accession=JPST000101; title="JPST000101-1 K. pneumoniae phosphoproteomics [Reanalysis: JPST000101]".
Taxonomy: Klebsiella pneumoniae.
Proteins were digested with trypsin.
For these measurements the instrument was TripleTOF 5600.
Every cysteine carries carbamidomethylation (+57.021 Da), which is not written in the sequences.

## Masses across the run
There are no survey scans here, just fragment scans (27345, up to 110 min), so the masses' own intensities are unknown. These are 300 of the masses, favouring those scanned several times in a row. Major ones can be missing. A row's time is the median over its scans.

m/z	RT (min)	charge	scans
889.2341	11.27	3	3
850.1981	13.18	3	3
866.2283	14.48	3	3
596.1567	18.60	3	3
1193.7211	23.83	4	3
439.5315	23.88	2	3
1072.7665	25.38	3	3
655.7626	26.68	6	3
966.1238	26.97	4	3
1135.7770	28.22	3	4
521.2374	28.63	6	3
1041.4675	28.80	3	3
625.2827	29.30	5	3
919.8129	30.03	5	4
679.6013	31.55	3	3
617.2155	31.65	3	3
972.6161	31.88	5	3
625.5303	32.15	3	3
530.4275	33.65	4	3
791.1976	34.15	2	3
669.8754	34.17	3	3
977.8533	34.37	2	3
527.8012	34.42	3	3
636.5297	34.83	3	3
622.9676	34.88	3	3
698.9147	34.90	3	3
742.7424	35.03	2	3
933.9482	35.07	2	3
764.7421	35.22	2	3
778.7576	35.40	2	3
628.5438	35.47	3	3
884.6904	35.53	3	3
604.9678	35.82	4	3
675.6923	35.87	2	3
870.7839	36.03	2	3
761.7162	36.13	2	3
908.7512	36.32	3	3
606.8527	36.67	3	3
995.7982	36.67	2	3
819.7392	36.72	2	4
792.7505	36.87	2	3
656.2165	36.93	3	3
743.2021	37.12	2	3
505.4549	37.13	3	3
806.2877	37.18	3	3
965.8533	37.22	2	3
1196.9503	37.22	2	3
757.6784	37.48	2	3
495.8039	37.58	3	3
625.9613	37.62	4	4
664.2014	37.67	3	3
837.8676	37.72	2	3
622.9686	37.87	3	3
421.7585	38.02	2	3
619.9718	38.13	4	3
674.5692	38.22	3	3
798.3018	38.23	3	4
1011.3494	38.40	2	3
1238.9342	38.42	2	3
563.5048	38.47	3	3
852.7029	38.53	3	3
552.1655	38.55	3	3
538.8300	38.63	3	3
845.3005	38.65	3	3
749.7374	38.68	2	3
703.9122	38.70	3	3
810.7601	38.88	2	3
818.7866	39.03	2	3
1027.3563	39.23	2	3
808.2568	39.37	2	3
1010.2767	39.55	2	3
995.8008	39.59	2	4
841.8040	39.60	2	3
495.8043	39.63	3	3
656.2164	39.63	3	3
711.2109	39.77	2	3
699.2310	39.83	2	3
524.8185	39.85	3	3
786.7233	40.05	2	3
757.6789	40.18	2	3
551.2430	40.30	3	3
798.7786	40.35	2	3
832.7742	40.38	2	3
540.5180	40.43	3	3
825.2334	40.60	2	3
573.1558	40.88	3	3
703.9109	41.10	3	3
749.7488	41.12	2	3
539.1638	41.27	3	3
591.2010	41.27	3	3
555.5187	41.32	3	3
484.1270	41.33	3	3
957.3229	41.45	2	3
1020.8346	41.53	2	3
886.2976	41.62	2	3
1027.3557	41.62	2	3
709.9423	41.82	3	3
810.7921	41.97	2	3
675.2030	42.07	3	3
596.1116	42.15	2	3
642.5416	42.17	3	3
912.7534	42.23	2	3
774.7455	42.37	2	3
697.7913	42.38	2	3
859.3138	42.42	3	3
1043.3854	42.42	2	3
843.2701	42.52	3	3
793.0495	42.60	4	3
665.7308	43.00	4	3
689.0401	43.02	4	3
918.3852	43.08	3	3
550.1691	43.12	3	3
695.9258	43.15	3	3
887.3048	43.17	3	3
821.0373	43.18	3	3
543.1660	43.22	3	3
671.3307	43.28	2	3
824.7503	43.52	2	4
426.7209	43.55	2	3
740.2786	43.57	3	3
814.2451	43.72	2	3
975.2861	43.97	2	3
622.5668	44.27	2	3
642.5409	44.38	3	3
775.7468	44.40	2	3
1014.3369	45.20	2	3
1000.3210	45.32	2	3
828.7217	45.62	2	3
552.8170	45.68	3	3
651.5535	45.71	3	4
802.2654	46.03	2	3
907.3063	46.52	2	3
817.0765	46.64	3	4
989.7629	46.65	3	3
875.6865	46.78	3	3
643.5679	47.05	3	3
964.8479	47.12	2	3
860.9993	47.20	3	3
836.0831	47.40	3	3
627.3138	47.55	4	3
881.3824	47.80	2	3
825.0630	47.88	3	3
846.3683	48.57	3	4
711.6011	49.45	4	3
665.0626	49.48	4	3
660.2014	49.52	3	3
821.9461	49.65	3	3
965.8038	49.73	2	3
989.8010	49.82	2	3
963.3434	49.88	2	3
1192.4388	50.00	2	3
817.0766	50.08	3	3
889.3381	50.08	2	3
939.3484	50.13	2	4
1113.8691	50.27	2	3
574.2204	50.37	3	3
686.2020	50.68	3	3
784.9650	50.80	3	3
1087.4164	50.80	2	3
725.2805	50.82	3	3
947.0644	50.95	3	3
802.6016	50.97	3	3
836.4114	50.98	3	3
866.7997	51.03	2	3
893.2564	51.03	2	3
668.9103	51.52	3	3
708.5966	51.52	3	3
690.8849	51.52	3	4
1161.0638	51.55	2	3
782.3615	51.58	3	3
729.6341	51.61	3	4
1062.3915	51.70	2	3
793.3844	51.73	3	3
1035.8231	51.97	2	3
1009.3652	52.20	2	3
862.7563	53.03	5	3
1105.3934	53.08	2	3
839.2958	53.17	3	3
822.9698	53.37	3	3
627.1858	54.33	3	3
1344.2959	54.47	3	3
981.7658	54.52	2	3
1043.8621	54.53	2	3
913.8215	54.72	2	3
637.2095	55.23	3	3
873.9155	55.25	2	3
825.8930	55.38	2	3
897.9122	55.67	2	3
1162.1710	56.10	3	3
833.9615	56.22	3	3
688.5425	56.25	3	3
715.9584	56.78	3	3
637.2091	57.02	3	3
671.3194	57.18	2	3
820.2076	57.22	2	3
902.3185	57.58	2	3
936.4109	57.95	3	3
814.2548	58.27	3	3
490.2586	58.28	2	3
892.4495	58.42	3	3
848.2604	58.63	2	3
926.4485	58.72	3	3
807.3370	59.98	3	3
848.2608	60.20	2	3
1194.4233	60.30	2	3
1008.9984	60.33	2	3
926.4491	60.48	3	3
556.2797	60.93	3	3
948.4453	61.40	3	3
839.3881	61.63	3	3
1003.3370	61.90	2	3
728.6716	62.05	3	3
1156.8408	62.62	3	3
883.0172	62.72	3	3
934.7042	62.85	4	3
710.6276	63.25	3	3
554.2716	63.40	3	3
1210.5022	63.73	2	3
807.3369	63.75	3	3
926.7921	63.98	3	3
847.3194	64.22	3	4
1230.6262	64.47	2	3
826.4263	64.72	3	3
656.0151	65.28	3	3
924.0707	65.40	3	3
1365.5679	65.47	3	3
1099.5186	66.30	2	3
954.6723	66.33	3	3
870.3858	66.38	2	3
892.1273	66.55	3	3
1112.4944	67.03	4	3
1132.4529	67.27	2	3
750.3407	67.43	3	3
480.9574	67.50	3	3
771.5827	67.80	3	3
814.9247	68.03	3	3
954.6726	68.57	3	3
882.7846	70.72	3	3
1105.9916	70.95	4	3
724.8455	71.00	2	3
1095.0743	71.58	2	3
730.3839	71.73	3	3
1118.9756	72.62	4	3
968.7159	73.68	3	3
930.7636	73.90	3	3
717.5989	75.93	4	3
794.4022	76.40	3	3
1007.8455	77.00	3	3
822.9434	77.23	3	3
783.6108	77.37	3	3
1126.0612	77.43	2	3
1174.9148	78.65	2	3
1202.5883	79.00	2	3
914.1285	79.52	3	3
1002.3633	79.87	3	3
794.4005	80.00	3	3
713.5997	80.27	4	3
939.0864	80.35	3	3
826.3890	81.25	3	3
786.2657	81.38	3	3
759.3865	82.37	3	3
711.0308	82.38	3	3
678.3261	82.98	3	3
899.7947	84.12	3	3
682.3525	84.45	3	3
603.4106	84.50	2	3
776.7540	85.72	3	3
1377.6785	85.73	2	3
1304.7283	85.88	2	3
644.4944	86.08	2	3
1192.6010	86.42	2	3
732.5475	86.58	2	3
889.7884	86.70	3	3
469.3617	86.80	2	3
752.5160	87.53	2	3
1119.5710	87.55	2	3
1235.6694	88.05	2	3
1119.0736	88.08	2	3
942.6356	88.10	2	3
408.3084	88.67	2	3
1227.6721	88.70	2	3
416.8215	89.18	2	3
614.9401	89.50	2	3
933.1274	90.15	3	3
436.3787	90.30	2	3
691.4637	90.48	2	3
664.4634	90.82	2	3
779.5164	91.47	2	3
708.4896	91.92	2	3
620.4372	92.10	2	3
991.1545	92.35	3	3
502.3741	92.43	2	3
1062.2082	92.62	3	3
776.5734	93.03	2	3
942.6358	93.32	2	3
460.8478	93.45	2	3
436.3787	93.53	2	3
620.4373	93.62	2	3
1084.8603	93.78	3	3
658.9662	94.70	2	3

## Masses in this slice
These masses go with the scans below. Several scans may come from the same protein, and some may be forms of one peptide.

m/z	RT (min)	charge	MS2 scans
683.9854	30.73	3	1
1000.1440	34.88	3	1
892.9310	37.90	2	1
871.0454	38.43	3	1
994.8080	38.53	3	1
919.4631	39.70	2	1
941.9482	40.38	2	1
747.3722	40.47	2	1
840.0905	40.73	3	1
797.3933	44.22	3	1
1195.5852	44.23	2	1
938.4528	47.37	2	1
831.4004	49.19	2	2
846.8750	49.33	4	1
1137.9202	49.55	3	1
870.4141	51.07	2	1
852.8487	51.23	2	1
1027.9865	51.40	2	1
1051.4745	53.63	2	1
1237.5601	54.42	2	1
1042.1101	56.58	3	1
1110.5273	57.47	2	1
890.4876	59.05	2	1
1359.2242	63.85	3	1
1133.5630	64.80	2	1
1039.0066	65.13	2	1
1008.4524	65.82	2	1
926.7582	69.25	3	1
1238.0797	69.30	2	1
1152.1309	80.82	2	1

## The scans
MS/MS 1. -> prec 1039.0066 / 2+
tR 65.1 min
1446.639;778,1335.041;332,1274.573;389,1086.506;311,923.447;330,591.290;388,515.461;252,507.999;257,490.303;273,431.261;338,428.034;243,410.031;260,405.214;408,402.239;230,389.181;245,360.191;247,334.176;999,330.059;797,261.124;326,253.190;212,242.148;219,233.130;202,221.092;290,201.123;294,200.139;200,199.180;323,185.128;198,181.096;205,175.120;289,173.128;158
Interpretation: YGIIALGDSTYANFCGGGLK (90%)
Annotation: y5 at 431.261; y6 at 591.290; y9 at 923.447; y10 at 1086.506; y12 at 1274.573; y14 at 1446.639; b2 at 221.092; b3 at 334.176; internal-ALG at 242.148

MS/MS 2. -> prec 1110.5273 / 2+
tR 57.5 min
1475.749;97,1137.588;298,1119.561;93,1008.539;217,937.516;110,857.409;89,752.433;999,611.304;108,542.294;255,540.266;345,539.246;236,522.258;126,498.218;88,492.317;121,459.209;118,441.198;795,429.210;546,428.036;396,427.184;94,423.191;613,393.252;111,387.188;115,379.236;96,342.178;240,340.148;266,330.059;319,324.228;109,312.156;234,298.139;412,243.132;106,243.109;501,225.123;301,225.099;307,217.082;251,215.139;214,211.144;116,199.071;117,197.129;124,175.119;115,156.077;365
Interpretation: EIDTVAS[+79.9663]STVEAGQPLLSVSH (35%) / EIDTVASS[+79.9663]TVEAGQPLLSVSH (30%) / EIDTVASST[+79.9663]VEAGQPLLSVSH (30%)
Annotation, taking the likeliest candidate: y1 at 156.077; y2 at 243.109; y3 at 342.178; y4 at 429.210; y5 at 542.294; y7 at 752.433; y9 at 937.516; y10 at 1008.539; y11 at 1137.588; b2 at 243.132; b4 at 459.209; y2-H2O at 225.099; b2-H2O at 225.123; b3-H2O at 340.148; b4-H2O at 441.198; b5-H2O at 540.266; b6-H2O at 611.304; a2 at 215.139; internal-DT-H2O at 199.071; internal-PL at 211.144; internal-DT at 217.082; internal-PLL at 324.228; internal-DTVA at 387.188

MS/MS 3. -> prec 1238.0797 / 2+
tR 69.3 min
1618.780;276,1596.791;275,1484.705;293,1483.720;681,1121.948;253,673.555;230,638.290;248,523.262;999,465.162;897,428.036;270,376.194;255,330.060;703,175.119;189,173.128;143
Interpretation: ETAANNYDLGAFELQSLDFSNR (90%)
Annotation: y1 at 175.119; y3 at 376.194; y4 at 523.262; y5 at 638.290; y13 at 1483.720; y14 at 1596.791

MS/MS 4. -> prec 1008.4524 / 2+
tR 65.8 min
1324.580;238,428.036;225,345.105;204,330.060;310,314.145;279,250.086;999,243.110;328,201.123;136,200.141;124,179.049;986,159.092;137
Interpretation: DDGGLAETVSHIESIGGQAC (60%) / another sequence or form (40%)
Annotation: y1 at 179.049; y2 at 250.086; b4 at 345.105; b13 at 1324.580; internal-TV at 201.123; internal-GGQ at 243.110; internal-GGQA at 314.145

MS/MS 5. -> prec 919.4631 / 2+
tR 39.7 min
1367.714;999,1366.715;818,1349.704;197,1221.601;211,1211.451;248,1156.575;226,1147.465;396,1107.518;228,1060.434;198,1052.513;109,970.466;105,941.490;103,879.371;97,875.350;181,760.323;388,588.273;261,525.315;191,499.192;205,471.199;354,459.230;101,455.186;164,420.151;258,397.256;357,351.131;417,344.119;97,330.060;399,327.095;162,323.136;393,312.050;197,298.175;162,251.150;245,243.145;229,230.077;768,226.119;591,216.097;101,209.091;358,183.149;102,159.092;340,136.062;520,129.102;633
Interpretation: NDNKPLSQETWQHLK (99%)
Annotation: y3 at 397.256; y4 at 525.315; y7 at 941.490; y9 at 1156.575; y11 at 1366.715; b2 at 230.077; b3 at 344.119; y1-H2O at 129.102; y8-NH3 at 1052.513; b3-NH3 at 327.095; b4-NH3 at 455.186; internal-PLS at 298.175; imm W at 159.092; y11 isotope at 1367.714

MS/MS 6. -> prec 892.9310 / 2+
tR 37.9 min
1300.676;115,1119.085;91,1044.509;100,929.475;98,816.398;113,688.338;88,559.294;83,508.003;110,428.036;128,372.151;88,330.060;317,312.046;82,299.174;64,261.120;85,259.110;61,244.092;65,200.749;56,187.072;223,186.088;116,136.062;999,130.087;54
Interpretation: GEGQIQQDLQEQQQR (99%)
Annotation: y4 at 559.294; y5 at 688.338; y6 at 816.398; y7 at 929.475; y8 at 1044.509; b2 at 187.072; b3 at 244.092; b4 at 372.151

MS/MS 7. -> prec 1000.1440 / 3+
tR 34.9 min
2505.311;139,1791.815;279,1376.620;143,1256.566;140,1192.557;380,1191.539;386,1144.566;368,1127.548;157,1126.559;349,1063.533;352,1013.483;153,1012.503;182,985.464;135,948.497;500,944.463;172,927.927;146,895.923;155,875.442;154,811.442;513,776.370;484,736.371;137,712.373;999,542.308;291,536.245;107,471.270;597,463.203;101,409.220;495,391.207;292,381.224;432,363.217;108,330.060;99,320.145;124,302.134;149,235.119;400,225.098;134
Interpretation: ALSHPHSVDSLPTSANQEDHVSM[+15.9949]APAAGR (90%)
Annotation: y5 at 471.270; y6 at 542.308; y8 at 776.370; y9 at 875.442; y10 at 1012.503; y11 at 1127.548; y12 at 1256.566; y18++ at 927.927; b4 at 409.220; b9 at 944.463; b11 at 1144.566; y8-CH4SO at 712.373; y9-CH4SO at 811.442; y11-CH4SO at 1063.533; y18-CH4SO++ at 895.923; b4-H2O at 391.207; b10-H2O at 1013.483; b11-H2O at 1126.559; b19-NH3++ at 985.464; a4 at 381.224; internal-SH at 225.098; internal-HP at 235.119; internal-SVD at 302.134; internal-PHSVD at 536.245

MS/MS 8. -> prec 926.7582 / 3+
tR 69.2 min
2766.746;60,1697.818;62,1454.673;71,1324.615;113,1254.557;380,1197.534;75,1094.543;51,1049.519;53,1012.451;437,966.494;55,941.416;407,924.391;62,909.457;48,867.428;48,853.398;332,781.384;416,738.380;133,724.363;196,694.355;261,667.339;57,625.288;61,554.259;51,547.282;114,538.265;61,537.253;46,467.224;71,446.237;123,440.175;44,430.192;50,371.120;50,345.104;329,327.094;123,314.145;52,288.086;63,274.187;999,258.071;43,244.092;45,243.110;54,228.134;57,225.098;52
Interpretation: DDGGLAETVSHIESIGGQACSFTGDVR (90%)
Annotation: y2 at 274.187; y4 at 446.237; y5 at 547.282; y6 at 694.355; y7 at 781.384; y8 at 941.416; y9 at 1012.451; y11 at 1197.534; y12 at 1254.557; y14 at 1454.673; b3 at 288.086; b4 at 345.104; b13 at 1324.615; y8-NH3 at 924.391; b4-H2O at 327.094; b5-H2O at 440.175; internal-SH at 225.098; internal-GGL at 228.134; internal-GGQ at 243.110; internal-GGQA at 314.145; internal-SHIE at 467.224

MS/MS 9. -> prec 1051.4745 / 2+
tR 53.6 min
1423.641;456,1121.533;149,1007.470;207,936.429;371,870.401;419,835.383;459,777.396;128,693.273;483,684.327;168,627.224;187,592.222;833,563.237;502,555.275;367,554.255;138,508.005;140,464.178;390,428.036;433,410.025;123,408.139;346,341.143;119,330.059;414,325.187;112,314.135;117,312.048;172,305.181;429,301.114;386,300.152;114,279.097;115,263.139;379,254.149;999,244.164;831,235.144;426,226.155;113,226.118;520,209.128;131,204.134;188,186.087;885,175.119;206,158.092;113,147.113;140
Interpretation: ATVYEDPQVNDWESYTGK (90%)
Annotation: y1 at 147.113; y2 at 204.134; y3 at 305.181; y5 at 555.275; y6 at 684.327; y7 at 870.401; y12 at 1423.641; b3-H2O at 254.149; a3 at 244.164; internal-PQV at 325.187; internal-DPQ at 341.143; internal-YED at 408.139; internal-PQVND at 554.255

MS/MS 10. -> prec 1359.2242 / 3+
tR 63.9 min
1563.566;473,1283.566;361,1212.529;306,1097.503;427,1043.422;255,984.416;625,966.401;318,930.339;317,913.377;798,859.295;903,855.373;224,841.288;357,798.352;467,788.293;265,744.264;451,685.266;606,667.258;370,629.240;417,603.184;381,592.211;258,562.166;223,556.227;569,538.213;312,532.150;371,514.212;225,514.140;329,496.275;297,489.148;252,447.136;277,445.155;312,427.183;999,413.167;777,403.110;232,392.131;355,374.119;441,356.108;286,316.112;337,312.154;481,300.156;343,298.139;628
Interpretation: VAEPVDDEELDAIDGSAAEGDDDIAPEADTDDDIAEDEE (90%)
Annotation: y3 at 392.131; y5 at 592.211; b3 at 300.156; b5 at 496.275; b8 at 855.373; b9 at 984.416; b10 at 1097.503; b11 at 1212.529; b12 at 1283.566; y3-H2O at 374.119; b9-H2O at 966.401; internal-AEP at 298.139; internal-PVD at 312.154; internal-EAD at 316.112; internal-GDDD at 403.110; internal-PEAD at 413.167; internal-PVDD at 427.183; internal-AEDE at 445.155; internal-DTDD at 447.136; internal-DDEE at 489.148; internal-PEADT at 514.212; internal-PVDDE at 556.227; internal-PEADTD at 629.240; internal-PVDDEE at 685.266

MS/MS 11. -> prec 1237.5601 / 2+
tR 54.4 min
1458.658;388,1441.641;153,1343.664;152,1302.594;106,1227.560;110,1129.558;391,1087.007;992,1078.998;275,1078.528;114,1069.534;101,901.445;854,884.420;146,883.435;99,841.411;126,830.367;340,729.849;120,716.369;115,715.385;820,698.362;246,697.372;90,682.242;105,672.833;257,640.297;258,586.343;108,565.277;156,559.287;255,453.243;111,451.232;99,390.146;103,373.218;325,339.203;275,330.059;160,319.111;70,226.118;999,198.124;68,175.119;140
Interpretation: DADPQINFDDVDLDADEGRPTR (99%)
Annotation: y1 at 175.119; y3 at 373.218; y5 at 586.343; y6 at 715.385; y8 at 901.445; y10 at 1129.558; y12 at 1343.664; y13++ at 729.849; y19++ at 1087.007; b6 at 640.297; b13 at 1458.658; y6-H2O at 697.372; y6-NH3 at 698.362; y8-H2O at 883.435; y8-NH3 at 884.420; y11-NH3 at 1227.560; y13-NH3 at 1441.641; internal-PQ-CO at 198.124; internal-PQ at 226.118; internal-PQI at 339.203; internal-PQIN at 453.243

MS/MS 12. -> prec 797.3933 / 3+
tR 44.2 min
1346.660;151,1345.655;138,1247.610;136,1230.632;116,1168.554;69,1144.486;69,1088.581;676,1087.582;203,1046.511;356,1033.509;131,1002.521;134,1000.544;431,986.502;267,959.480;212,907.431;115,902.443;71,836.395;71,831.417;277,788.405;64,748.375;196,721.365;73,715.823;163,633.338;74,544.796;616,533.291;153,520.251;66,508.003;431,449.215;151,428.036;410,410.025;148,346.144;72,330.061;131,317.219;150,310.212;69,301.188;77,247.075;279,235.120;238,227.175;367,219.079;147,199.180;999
Interpretation: ILTANTPHVDAISGAT[+79.9663]SQSEAVK (70%) / ILTANTPHVDAISGATS[+79.9663]QSEAVK (15%)
Annotation, taking the likeliest candidate: y3 at 317.219; y5 at 533.291; y7 at 748.375; y11 at 1144.486; b2 at 227.175; y8-H3PO4 at 831.417; y10-H3PO4 at 959.480; y11-H3PO4 at 1046.511; y13-H3PO4 at 1230.632; y14-H3PO4 at 1345.655; y21-H3PO4++ at 1033.509; b3-H2O at 310.212; a2 at 199.180; internal-PHVD at 449.215; internal-PHVDA at 520.251; internal-PHVDAI at 633.338; y14-H3PO4 isotope at 1346.660

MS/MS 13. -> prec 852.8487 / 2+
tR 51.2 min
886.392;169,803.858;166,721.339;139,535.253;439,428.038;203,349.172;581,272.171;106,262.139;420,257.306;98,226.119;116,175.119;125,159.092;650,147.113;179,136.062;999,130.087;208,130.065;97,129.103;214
Interpretation: DDTT[+79.9663]RDTVWWSDK (35%) / DDT[+79.9663]TRDTVWWSDK (35%) / DDTTRDT[+79.9663]VWWSDK (20%)
Annotation, taking the likeliest candidate: y1 at 147.113; y2 at 262.139; y3 at 349.172; y4 at 535.253; y5 at 721.339; y1-H2O at 129.103; y1-NH3 at 130.087; b8-H3PO4 at 886.392; precursor-H3PO4++ at 803.858; imm W at 159.092

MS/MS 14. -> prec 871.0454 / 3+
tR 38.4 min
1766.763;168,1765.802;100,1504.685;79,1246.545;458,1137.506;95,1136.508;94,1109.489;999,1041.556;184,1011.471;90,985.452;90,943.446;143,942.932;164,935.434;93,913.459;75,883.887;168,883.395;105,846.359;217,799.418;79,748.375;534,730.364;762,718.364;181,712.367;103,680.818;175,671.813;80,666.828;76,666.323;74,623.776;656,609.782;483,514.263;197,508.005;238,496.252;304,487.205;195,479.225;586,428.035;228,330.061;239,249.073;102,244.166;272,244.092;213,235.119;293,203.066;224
Interpretation: SSSFNTDRVDHIYQDPHS[+79.9663]SNPK (30%) / SSSFNTDRVDHIYQDPHSS[+79.9663]NPK (30%) / another sequence or form (40%)
Annotation, taking the likeliest candidate: y2 at 244.166; y7 at 846.359; b10 at 1109.489; b11 at 1246.545; b11++ at 623.776; b15 at 1765.802; b15++ at 883.395; y5-H3PO4 at 514.263; y7-H3PO4 at 748.375; b3-H2O at 244.092; b12-NH3++ at 671.813; b13-H2O at 1504.685; internal-PH at 235.119

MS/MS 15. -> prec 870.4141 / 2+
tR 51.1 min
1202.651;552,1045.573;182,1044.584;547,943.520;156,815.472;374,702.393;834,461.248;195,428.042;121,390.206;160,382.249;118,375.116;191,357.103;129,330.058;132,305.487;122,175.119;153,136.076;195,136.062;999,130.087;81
Interpretation: N[+0.9840]GSDYSATQIGALAGASR (90%)
Annotation: y1 at 175.119; y4 at 390.206; y5 at 461.248; y8 at 702.393; y9 at 815.472; y10 at 943.520; y11 at 1044.584; y13 at 1202.651; b4 at 375.116; b4-H2O at 357.103; imm Y at 136.076

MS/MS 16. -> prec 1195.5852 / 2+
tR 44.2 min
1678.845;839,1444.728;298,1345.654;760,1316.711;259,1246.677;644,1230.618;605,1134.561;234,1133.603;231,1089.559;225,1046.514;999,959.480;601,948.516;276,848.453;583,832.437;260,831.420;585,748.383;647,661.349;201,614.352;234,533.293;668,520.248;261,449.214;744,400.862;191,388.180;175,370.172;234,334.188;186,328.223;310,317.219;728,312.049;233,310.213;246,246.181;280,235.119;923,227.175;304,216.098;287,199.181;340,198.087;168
Interpretation: ILTANTPHVDAISGAT[+79.9663]SQSEAVK (85%) / ILTANTPHVDAISGATS[+79.9663]QSEAVK (15%)
Annotation, taking the likeliest candidate: y2 at 246.181; y3 at 317.219; y5 at 533.293; y6 at 661.349; y7 at 748.383; b2 at 227.175; b3 at 328.223; b6 at 614.352; b8 at 848.453; b11 at 1133.603; b12 at 1246.677; y10-H3PO4 at 959.480; y11-H3PO4 at 1046.514; y13-H3PO4 at 1230.618; y14-H3PO4 at 1345.654; y17-H3PO4 at 1678.845; b3-H2O at 310.213; b15-NH3 at 1444.728; a2 at 199.181; internal-NT-H2O at 198.087; internal-NT at 216.098; internal-PH at 235.119; internal-PHV at 334.188; internal-TANT at 388.180; internal-PHVD at 449.214; internal-PHVDA at 520.248

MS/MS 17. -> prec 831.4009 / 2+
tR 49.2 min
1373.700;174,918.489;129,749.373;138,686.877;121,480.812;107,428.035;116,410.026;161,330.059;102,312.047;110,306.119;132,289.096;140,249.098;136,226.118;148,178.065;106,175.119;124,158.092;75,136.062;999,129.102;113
Interpretation: CQPQVMGACLTQIR (60%) / another sequence or form (40%)
Annotation: y1 at 175.119; y8 at 918.489; y12 at 1373.700; b2 at 289.096; y1-NH3 at 158.092

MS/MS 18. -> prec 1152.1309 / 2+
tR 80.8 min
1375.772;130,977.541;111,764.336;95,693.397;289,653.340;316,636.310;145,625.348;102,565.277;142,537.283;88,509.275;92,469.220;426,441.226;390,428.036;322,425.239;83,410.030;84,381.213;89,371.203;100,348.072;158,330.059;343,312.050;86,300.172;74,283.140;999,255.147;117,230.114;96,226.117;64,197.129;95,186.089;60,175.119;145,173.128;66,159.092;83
Interpretation: PGQWIAIYGLGGLGNLALQYAK (90%)
Annotation: y3 at 381.213; y4 at 509.275; y6 at 693.397; y9 at 977.541; b3 at 283.140; b4 at 469.220; b6 at 653.340; b5-NH3 at 565.277; b6-NH3 at 636.310; a3 at 255.147; a4 at 441.226; a6 at 625.348; internal-GQ at 186.089; internal-WI at 300.172; imm W at 159.092

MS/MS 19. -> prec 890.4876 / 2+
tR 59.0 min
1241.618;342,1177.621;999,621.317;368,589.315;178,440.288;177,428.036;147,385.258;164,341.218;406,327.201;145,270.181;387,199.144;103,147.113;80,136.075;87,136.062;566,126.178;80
Interpretation: VVAVGLPPEAM[+15.9949]SLDIPR (90%)
Annotation: y3 at 385.258; y11 at 1241.618; y11++ at 621.317; b2 at 199.144; b3 at 270.181; y11-CH4SO at 1177.621; y11-CH4SO++ at 589.315; internal-VAVG at 327.201; internal-AVGL at 341.218

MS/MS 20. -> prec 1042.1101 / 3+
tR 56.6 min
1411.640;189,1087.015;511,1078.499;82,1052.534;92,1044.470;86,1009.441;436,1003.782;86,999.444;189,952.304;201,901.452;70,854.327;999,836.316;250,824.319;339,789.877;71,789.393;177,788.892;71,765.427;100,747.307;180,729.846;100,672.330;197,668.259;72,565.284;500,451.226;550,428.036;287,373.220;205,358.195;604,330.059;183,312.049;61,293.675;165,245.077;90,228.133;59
Interpretation: [-17.0265]-QS[+79.9663]SERDADPQINFDDVDLDADEGRPTR (45%) / [-17.0265]-QSS[+79.9663]ERDADPQINFDDVDLDADEGRPTR (45%)
Annotation, taking the likeliest candidate: y3 at 373.220; y5++ at 293.675; y6++ at 358.195; y8 at 901.452; y8++ at 451.226; y10++ at 565.284; y12++ at 672.330; y13++ at 729.846; y19++ at 1087.015; b8 at 952.304; y9-NH3 at 999.444; y19-NH3++ at 1078.499; b6-H3PO4 at 668.259; b8-H3PO4 at 854.327; precursor-H3PO4+++ at 1009.441; internal-IN at 228.133; internal-DE at 245.077

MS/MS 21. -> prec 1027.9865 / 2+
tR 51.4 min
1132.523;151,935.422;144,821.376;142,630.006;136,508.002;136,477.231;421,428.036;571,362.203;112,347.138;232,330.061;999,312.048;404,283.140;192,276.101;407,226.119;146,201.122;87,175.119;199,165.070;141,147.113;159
Interpretation: M[+15.9949]QAAGAQAYLVNTGWN[+0.9840]GTGK (90%)
Annotation: y1 at 147.113; y4 at 362.203; y5 at 477.231; y8 at 821.376; y9 at 935.422; b2 at 276.101; b3 at 347.138; b3-CH4SO at 283.140

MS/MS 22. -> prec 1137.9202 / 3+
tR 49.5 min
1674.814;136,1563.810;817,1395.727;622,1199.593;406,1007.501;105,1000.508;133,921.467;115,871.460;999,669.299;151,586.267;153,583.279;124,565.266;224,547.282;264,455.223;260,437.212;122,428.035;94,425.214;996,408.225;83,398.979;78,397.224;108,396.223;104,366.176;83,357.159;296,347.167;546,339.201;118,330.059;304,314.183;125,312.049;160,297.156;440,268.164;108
Interpretation: SAPQAQPIQPMQTQTIQPAPVAQEPVQTVN[+0.9840]GR (85%) / another sequence or form (15%)
Annotation: y3 at 347.167; y5 at 547.282; y8 at 871.460; y9 at 1000.508; y11 at 1199.593; y13 at 1395.727; y15 at 1563.810; b5 at 455.223; b6 at 583.279; b9 at 921.467; y16-NH3 at 1674.814; b4-H2O at 366.176; b5-H2O at 437.212; b6-H2O at 565.266; internal-APV at 268.164; internal-APQ at 297.156; internal-QPI at 339.201; internal-QPM at 357.159; internal-PVAQ at 396.223; internal-PQAQ at 425.214; internal-PMQTQ at 586.267

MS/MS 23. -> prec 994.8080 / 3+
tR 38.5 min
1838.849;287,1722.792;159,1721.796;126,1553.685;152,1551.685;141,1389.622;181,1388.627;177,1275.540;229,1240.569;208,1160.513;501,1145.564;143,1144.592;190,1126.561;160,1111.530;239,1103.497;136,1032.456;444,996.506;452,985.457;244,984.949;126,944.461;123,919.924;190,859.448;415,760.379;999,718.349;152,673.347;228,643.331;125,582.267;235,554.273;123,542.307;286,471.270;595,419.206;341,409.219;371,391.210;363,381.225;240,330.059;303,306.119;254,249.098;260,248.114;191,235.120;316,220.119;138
Compared with scan 7, this peptide measures about 16.01 Da lighter. Shared peaks include that scan's b4, b9, b11, y5 and y6. Moved by the same mass: scan 7's y8 to 760.379, y9 to 859.448, y10 to 996.506, y11 to 1111.530, y12 to 1240.569.
Interpretation: ALSHPHSVDSLPTSANQEDHVSMAPAAGR (90%)
Annotation: y5 at 471.270; y6 at 542.307; y7 at 673.347; y8 at 760.379; y9 at 859.448; y10 at 996.506; y11 at 1111.530; y12 at 1240.569; y18 at 1838.849; y18++ at 919.924; b4 at 409.219; b6 at 643.331; b9 at 944.461; b11 at 1144.592; b4-H2O at 391.210; b11-H2O at 1126.561; b19-H2O++ at 984.949; b19-NH3++ at 985.457; b21-NH3++ at 1103.497; a4 at 381.225; internal-HP at 235.120
Further peaks fit a co-eluting peptide: QHGLYIDGAPCAAQSENR, charge 2, m/z 993.96; its peaks: y9 at 1032.456; y11 at 1160.513; y12 at 1275.540; y13 at 1388.627; y14 at 1551.685; y16 at 1721.796

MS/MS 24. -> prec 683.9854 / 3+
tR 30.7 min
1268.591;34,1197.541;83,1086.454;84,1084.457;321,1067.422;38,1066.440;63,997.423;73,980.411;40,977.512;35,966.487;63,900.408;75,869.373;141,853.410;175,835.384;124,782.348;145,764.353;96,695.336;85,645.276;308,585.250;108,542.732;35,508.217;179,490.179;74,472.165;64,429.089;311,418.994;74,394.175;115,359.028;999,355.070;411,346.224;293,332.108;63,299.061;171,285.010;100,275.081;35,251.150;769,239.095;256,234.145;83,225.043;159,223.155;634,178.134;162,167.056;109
Interpretation: HLLTDDSAISQSHHNCSK (99%)
Annotation: y2 at 234.145; y3 at 394.175; y4 at 508.217; y5 at 645.276; y7 at 869.373; y8 at 997.423; y9 at 1084.457; y9++ at 542.732; y10 at 1197.541; y16++ at 900.408; b2 at 251.150; b6 at 695.336; b8 at 853.410; b9 at 966.487; y9-H2O at 1066.440; y9-NH3 at 1067.422; b3-H2O at 346.224; b7-H2O at 764.353; a2 at 223.155; internal-NC at 275.081; internal-TDD at 332.108

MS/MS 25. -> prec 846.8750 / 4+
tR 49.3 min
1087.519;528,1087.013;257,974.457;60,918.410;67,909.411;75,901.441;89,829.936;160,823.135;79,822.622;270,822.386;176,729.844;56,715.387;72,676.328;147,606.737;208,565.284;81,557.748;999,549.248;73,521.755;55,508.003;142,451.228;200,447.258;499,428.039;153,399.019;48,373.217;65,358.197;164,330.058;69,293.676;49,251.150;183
Interpretation: S[+79.9663]RQSSERDADPQINFDDVDLDADEGRPTR (30%) / SRQS[+79.9663]SERDADPQINFDDVDLDADEGRPTR (30%) / SRQSS[+79.9663]ERDADPQINFDDVDLDADEGRPTR (30%)
Annotation, taking the likeliest candidate: y3 at 373.217; y5++ at 293.676; y6 at 715.387; y6++ at 358.197; y8++ at 451.228; y10++ at 565.284; y13++ at 729.844; y17++ at 974.457; y19++ at 1087.013; b10++ at 606.737; b10-H3PO4++ at 557.748; precursor-H3PO4++++ at 822.386; y19++ isotope at 1087.519

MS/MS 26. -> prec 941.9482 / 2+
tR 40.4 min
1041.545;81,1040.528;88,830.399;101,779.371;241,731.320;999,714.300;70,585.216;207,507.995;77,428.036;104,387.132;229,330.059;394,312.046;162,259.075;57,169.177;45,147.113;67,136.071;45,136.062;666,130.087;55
Interpretation: [-17.0265]-QM[+15.9949]QVGGKDPLVPEENDK (90%)
Annotation: y1 at 147.113; y6 at 731.320; y7 at 830.399; y9 at 1040.528; b2 at 259.075; b3 at 387.132; y1-NH3 at 130.087; y6-NH3 at 714.300; b8-CH4SO at 779.371; internal-PEEND at 585.216

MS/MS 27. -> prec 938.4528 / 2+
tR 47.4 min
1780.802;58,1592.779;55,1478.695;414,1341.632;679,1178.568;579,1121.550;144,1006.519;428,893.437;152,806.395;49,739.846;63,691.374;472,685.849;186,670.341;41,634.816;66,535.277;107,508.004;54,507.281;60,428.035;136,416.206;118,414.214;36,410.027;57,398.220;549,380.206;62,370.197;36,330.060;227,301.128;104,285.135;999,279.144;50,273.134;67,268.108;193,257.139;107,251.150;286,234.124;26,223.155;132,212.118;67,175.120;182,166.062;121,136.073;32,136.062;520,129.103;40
Interpretation: FHLHYGDLSDTSNLTR (99%)
Annotation: y1 at 175.120; y6 at 691.374; y7 at 806.395; y8 at 893.437; y9 at 1006.519; y10 at 1121.550; y11 at 1178.568; y12 at 1341.632; y13 at 1478.695; y13++ at 739.846; b2 at 285.135; b3 at 398.220; b4 at 535.277; b3-H2O at 380.206; a2 at 257.139; a4 at 507.281; internal-HL-CO at 223.155; internal-HL at 251.150; internal-HY-CO at 273.134; internal-HY at 301.128; internal-LHY at 414.214

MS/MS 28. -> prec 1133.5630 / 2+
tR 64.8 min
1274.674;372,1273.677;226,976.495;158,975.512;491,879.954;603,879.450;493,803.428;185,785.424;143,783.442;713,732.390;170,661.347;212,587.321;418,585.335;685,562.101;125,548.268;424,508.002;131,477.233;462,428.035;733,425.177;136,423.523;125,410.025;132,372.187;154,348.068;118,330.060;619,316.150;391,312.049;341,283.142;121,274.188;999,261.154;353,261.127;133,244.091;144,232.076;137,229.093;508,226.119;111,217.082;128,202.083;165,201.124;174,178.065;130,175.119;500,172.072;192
Interpretation: NGGVNSGFM[+15.9949]IAQVTAAALASENK (90%)
Annotation: y2 at 261.154; y4 at 477.233; y5 at 548.268; y6 at 661.347; y7 at 732.390; y8 at 803.428; y10 at 975.512; y13 at 1273.677; b2 at 172.072; b3 at 229.093; y3-H2O at 372.187; y8-H2O at 785.424; b5-NH3 at 425.177

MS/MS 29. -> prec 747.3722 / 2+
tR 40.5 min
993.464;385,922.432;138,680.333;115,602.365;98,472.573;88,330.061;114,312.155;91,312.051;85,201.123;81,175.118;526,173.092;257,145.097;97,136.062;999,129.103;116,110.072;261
Interpretation: TAQSLANQYNIDR (90%)
Annotation: y1 at 175.118; y5 at 680.333; y7 at 922.432; y8 at 993.464; b2 at 173.092; a2 at 145.097; internal-SL at 201.123

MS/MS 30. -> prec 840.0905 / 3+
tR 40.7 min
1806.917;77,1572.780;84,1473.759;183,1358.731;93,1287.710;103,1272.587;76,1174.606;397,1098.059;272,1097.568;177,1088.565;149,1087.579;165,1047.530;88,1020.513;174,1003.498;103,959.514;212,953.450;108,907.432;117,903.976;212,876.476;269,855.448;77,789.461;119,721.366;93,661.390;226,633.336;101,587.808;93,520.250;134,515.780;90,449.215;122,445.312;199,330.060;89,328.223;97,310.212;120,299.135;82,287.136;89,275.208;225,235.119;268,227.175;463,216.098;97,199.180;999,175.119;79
Relative to scan 16, the neutral mass is about 128.09 Da heavier. The peaks in common include scan 16's b2 and b3. Shifted by that mass: that scan's y3 to 445.312 (y4 here), y5 to 661.390 (y6 here), y7 to 876.476 (y8 here).
Interpretation: ILTANTPHVDAISGAT[+79.9663]SQSEAVKK (90%) / ILTANTPHVDAISGATS[+79.9663]QSEAVKK (10%)
Annotation, taking the likeliest candidate: y2 at 275.208; y4 at 445.312; y6 at 661.390; y8 at 876.476; y12 at 1272.587; y19++ at 1003.498; b2 at 227.175; b3 at 328.223; y9-H3PO4 at 959.514; y9-H2O++ at 520.250; y10-H3PO4++ at 515.780; y11-H3PO4 at 1087.579; y12-H3PO4 at 1174.606; y12-H3PO4++ at 587.808; y14-H3PO4 at 1358.731; y15-H3PO4 at 1473.759; y17-H3PO4++ at 855.448; y18-H3PO4 at 1806.917; y18-H3PO4++ at 903.976; y22-H3PO4++ at 1097.568; b3-H2O at 310.212; a2 at 199.180; internal-NT at 216.098; internal-PH at 235.119; internal-TAN at 287.136; internal-PHVD at 449.215; internal-PHVDAI at 633.336

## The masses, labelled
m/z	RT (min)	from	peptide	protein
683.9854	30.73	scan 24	HLLTDDSAISQSHHNCSK	hutH
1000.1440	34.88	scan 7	ALSHPHSVDSLPTSANQEDHVSM[+15.9949]APAAGR	hutH
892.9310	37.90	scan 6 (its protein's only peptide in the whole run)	GEGQIQQDLQEQQQR	Four-carbon acid sugar kinase family protein (A0A422Z819) (rests on one peptide)
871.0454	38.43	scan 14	SSSFNTDRVDHIYQDPHS[+79.9663]SNPK (only a guess)	gmd, if the peptide is right
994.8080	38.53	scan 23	ALSHPHSVDSLPTSANQEDHVSMAPAAGR	hutH
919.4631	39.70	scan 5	NDNKPLSQETWQHLK	Phosphoenolpyruvate carboxykinase (ATP) (A0A2X3CVY7)
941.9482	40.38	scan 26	[-17.0265]-QM[+15.9949]QVGGKDPLVPEENDK	rpoZ
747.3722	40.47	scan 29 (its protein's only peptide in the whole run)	TAQSLANQYNIDR	ppx (rests on one peptide)
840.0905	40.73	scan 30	ILTANTPHVDAISGAT[+79.9663]SQSEAVKK (site uncertain)	Flavocytochrome c (A0AB73W654)
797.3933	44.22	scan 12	ILTANTPHVDAISGAT[+79.9663]SQSEAVK (site uncertain)	Flavocytochrome c (A0AB73W654)
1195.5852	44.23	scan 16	ILTANTPHVDAISGAT[+79.9663]SQSEAVK (site uncertain)	Flavocytochrome c (A0AB73W654)
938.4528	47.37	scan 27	FHLHYGDLSDTSNLTR	gmd
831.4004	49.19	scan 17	CQPQVMGACLTQIR (uncertain)	hutH, if the peptide is right
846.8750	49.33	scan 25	S[+79.9663]RQSSERDADPQINFDDVDLDADEGRPTR (site uncertain)	Sporulation domain-containing protein (A0A377YTH3)
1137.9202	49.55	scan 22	SAPQAQPIQPMQTQTIQPAPVAQEPVQTVN[+0.9840]GR	nlpD
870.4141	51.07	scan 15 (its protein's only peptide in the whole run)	N[+0.9840]GSDYSATQIGALAGASR	metL (rests on one peptide)
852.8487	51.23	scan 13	DDTT[+79.9663]RDTVWWSDK (site uncertain)	Phosphoenolpyruvate carboxykinase (ATP) (A0A2X3CVY7)
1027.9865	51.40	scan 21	M[+15.9949]QAAGAQAYLVNTGWN[+0.9840]GTGK	Phosphoenolpyruvate carboxykinase (ATP) (A0A2X3CVY7)
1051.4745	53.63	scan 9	ATVYEDPQVNDWESYTGK	yqcA
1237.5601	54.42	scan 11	DADPQINFDDVDLDADEGRPTR	Sporulation domain-containing protein (A0A377YTH3)
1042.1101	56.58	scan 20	[-17.0265]-QS[+79.9663]SERDADPQINFDDVDLDADEGRPTR (site uncertain)	Sporulation domain-containing protein (A0A377YTH3)
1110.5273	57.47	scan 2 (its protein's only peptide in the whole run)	EIDTVAS[+79.9663]STVEAGQPLLSVSH (site uncertain)	PTS system glucose-specific EIIA component (A0A919HYX6) (rests on one peptide)
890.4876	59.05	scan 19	VVAVGLPPEAM[+15.9949]SLDIPR	adhP
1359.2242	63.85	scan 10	VAEPVDDEELDAIDGSAAEGDDDIAPEADTDDDIAEDEE	gyrA
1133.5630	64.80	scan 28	NGGVNSGFM[+15.9949]IAQVTAAALASENK	hutH
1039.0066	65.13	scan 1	YGIIALGDSTYANFCGGGLK	yqcA
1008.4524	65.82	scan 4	DDGGLAETVSHIESIGGQAC (uncertain)	Short chain dehydrogenase (A0ABD7NGZ2), if the peptide is right
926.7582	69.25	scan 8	DDGGLAETVSHIESIGGQACSFTGDVR	Short chain dehydrogenase (A0ABD7NGZ2)
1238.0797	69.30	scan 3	ETAANNYDLGAFELQSLDFSNR	N-acetylmuramic acid 6-phosphate etherase (A0A483P614)
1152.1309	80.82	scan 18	PGQWIAIYGLGGLGNLALQYAK	adhP

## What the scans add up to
- Scans 1 and 9: 2 peptides of Flavodoxin (yqcA, A6TD63). These scans cover residues 33-50 and 85-104 of its 147 residues.
- Scans 5, 13 and 21: 3 peptides of Phosphoenolpyruvate carboxykinase (ATP) (pckA_2, A0A2X3CVY7). These scans cover residues 75-87, 92-106 and 429-448 of its 540 residues.
- Scans 7, 23, 24 and 28: 3 peptides of Histidine ammonia-lyase (hutH, A6T6L1). These scans cover residues 260-277 and 376-427 of its 508 residues. Scan 17 may belong here too.
- Scans 11, 20 and 25: 3 peptides of Sporulation domain-containing protein (damX_2, A0A377YTH3). These scans cover residues 22-50 of its 380 residues.
- Scans 12, 16 and 30: 2 peptides of Flavocytochrome c (DM078_08670, A0AB73W654). These scans cover residues 432-455 of its 925 residues.
- Scans 18 and 19: 2 peptides of alcohol dehydrogenase (adhP, A0AB74QTG7). These scans cover residues 161-182 and 255-271 of its 336 residues.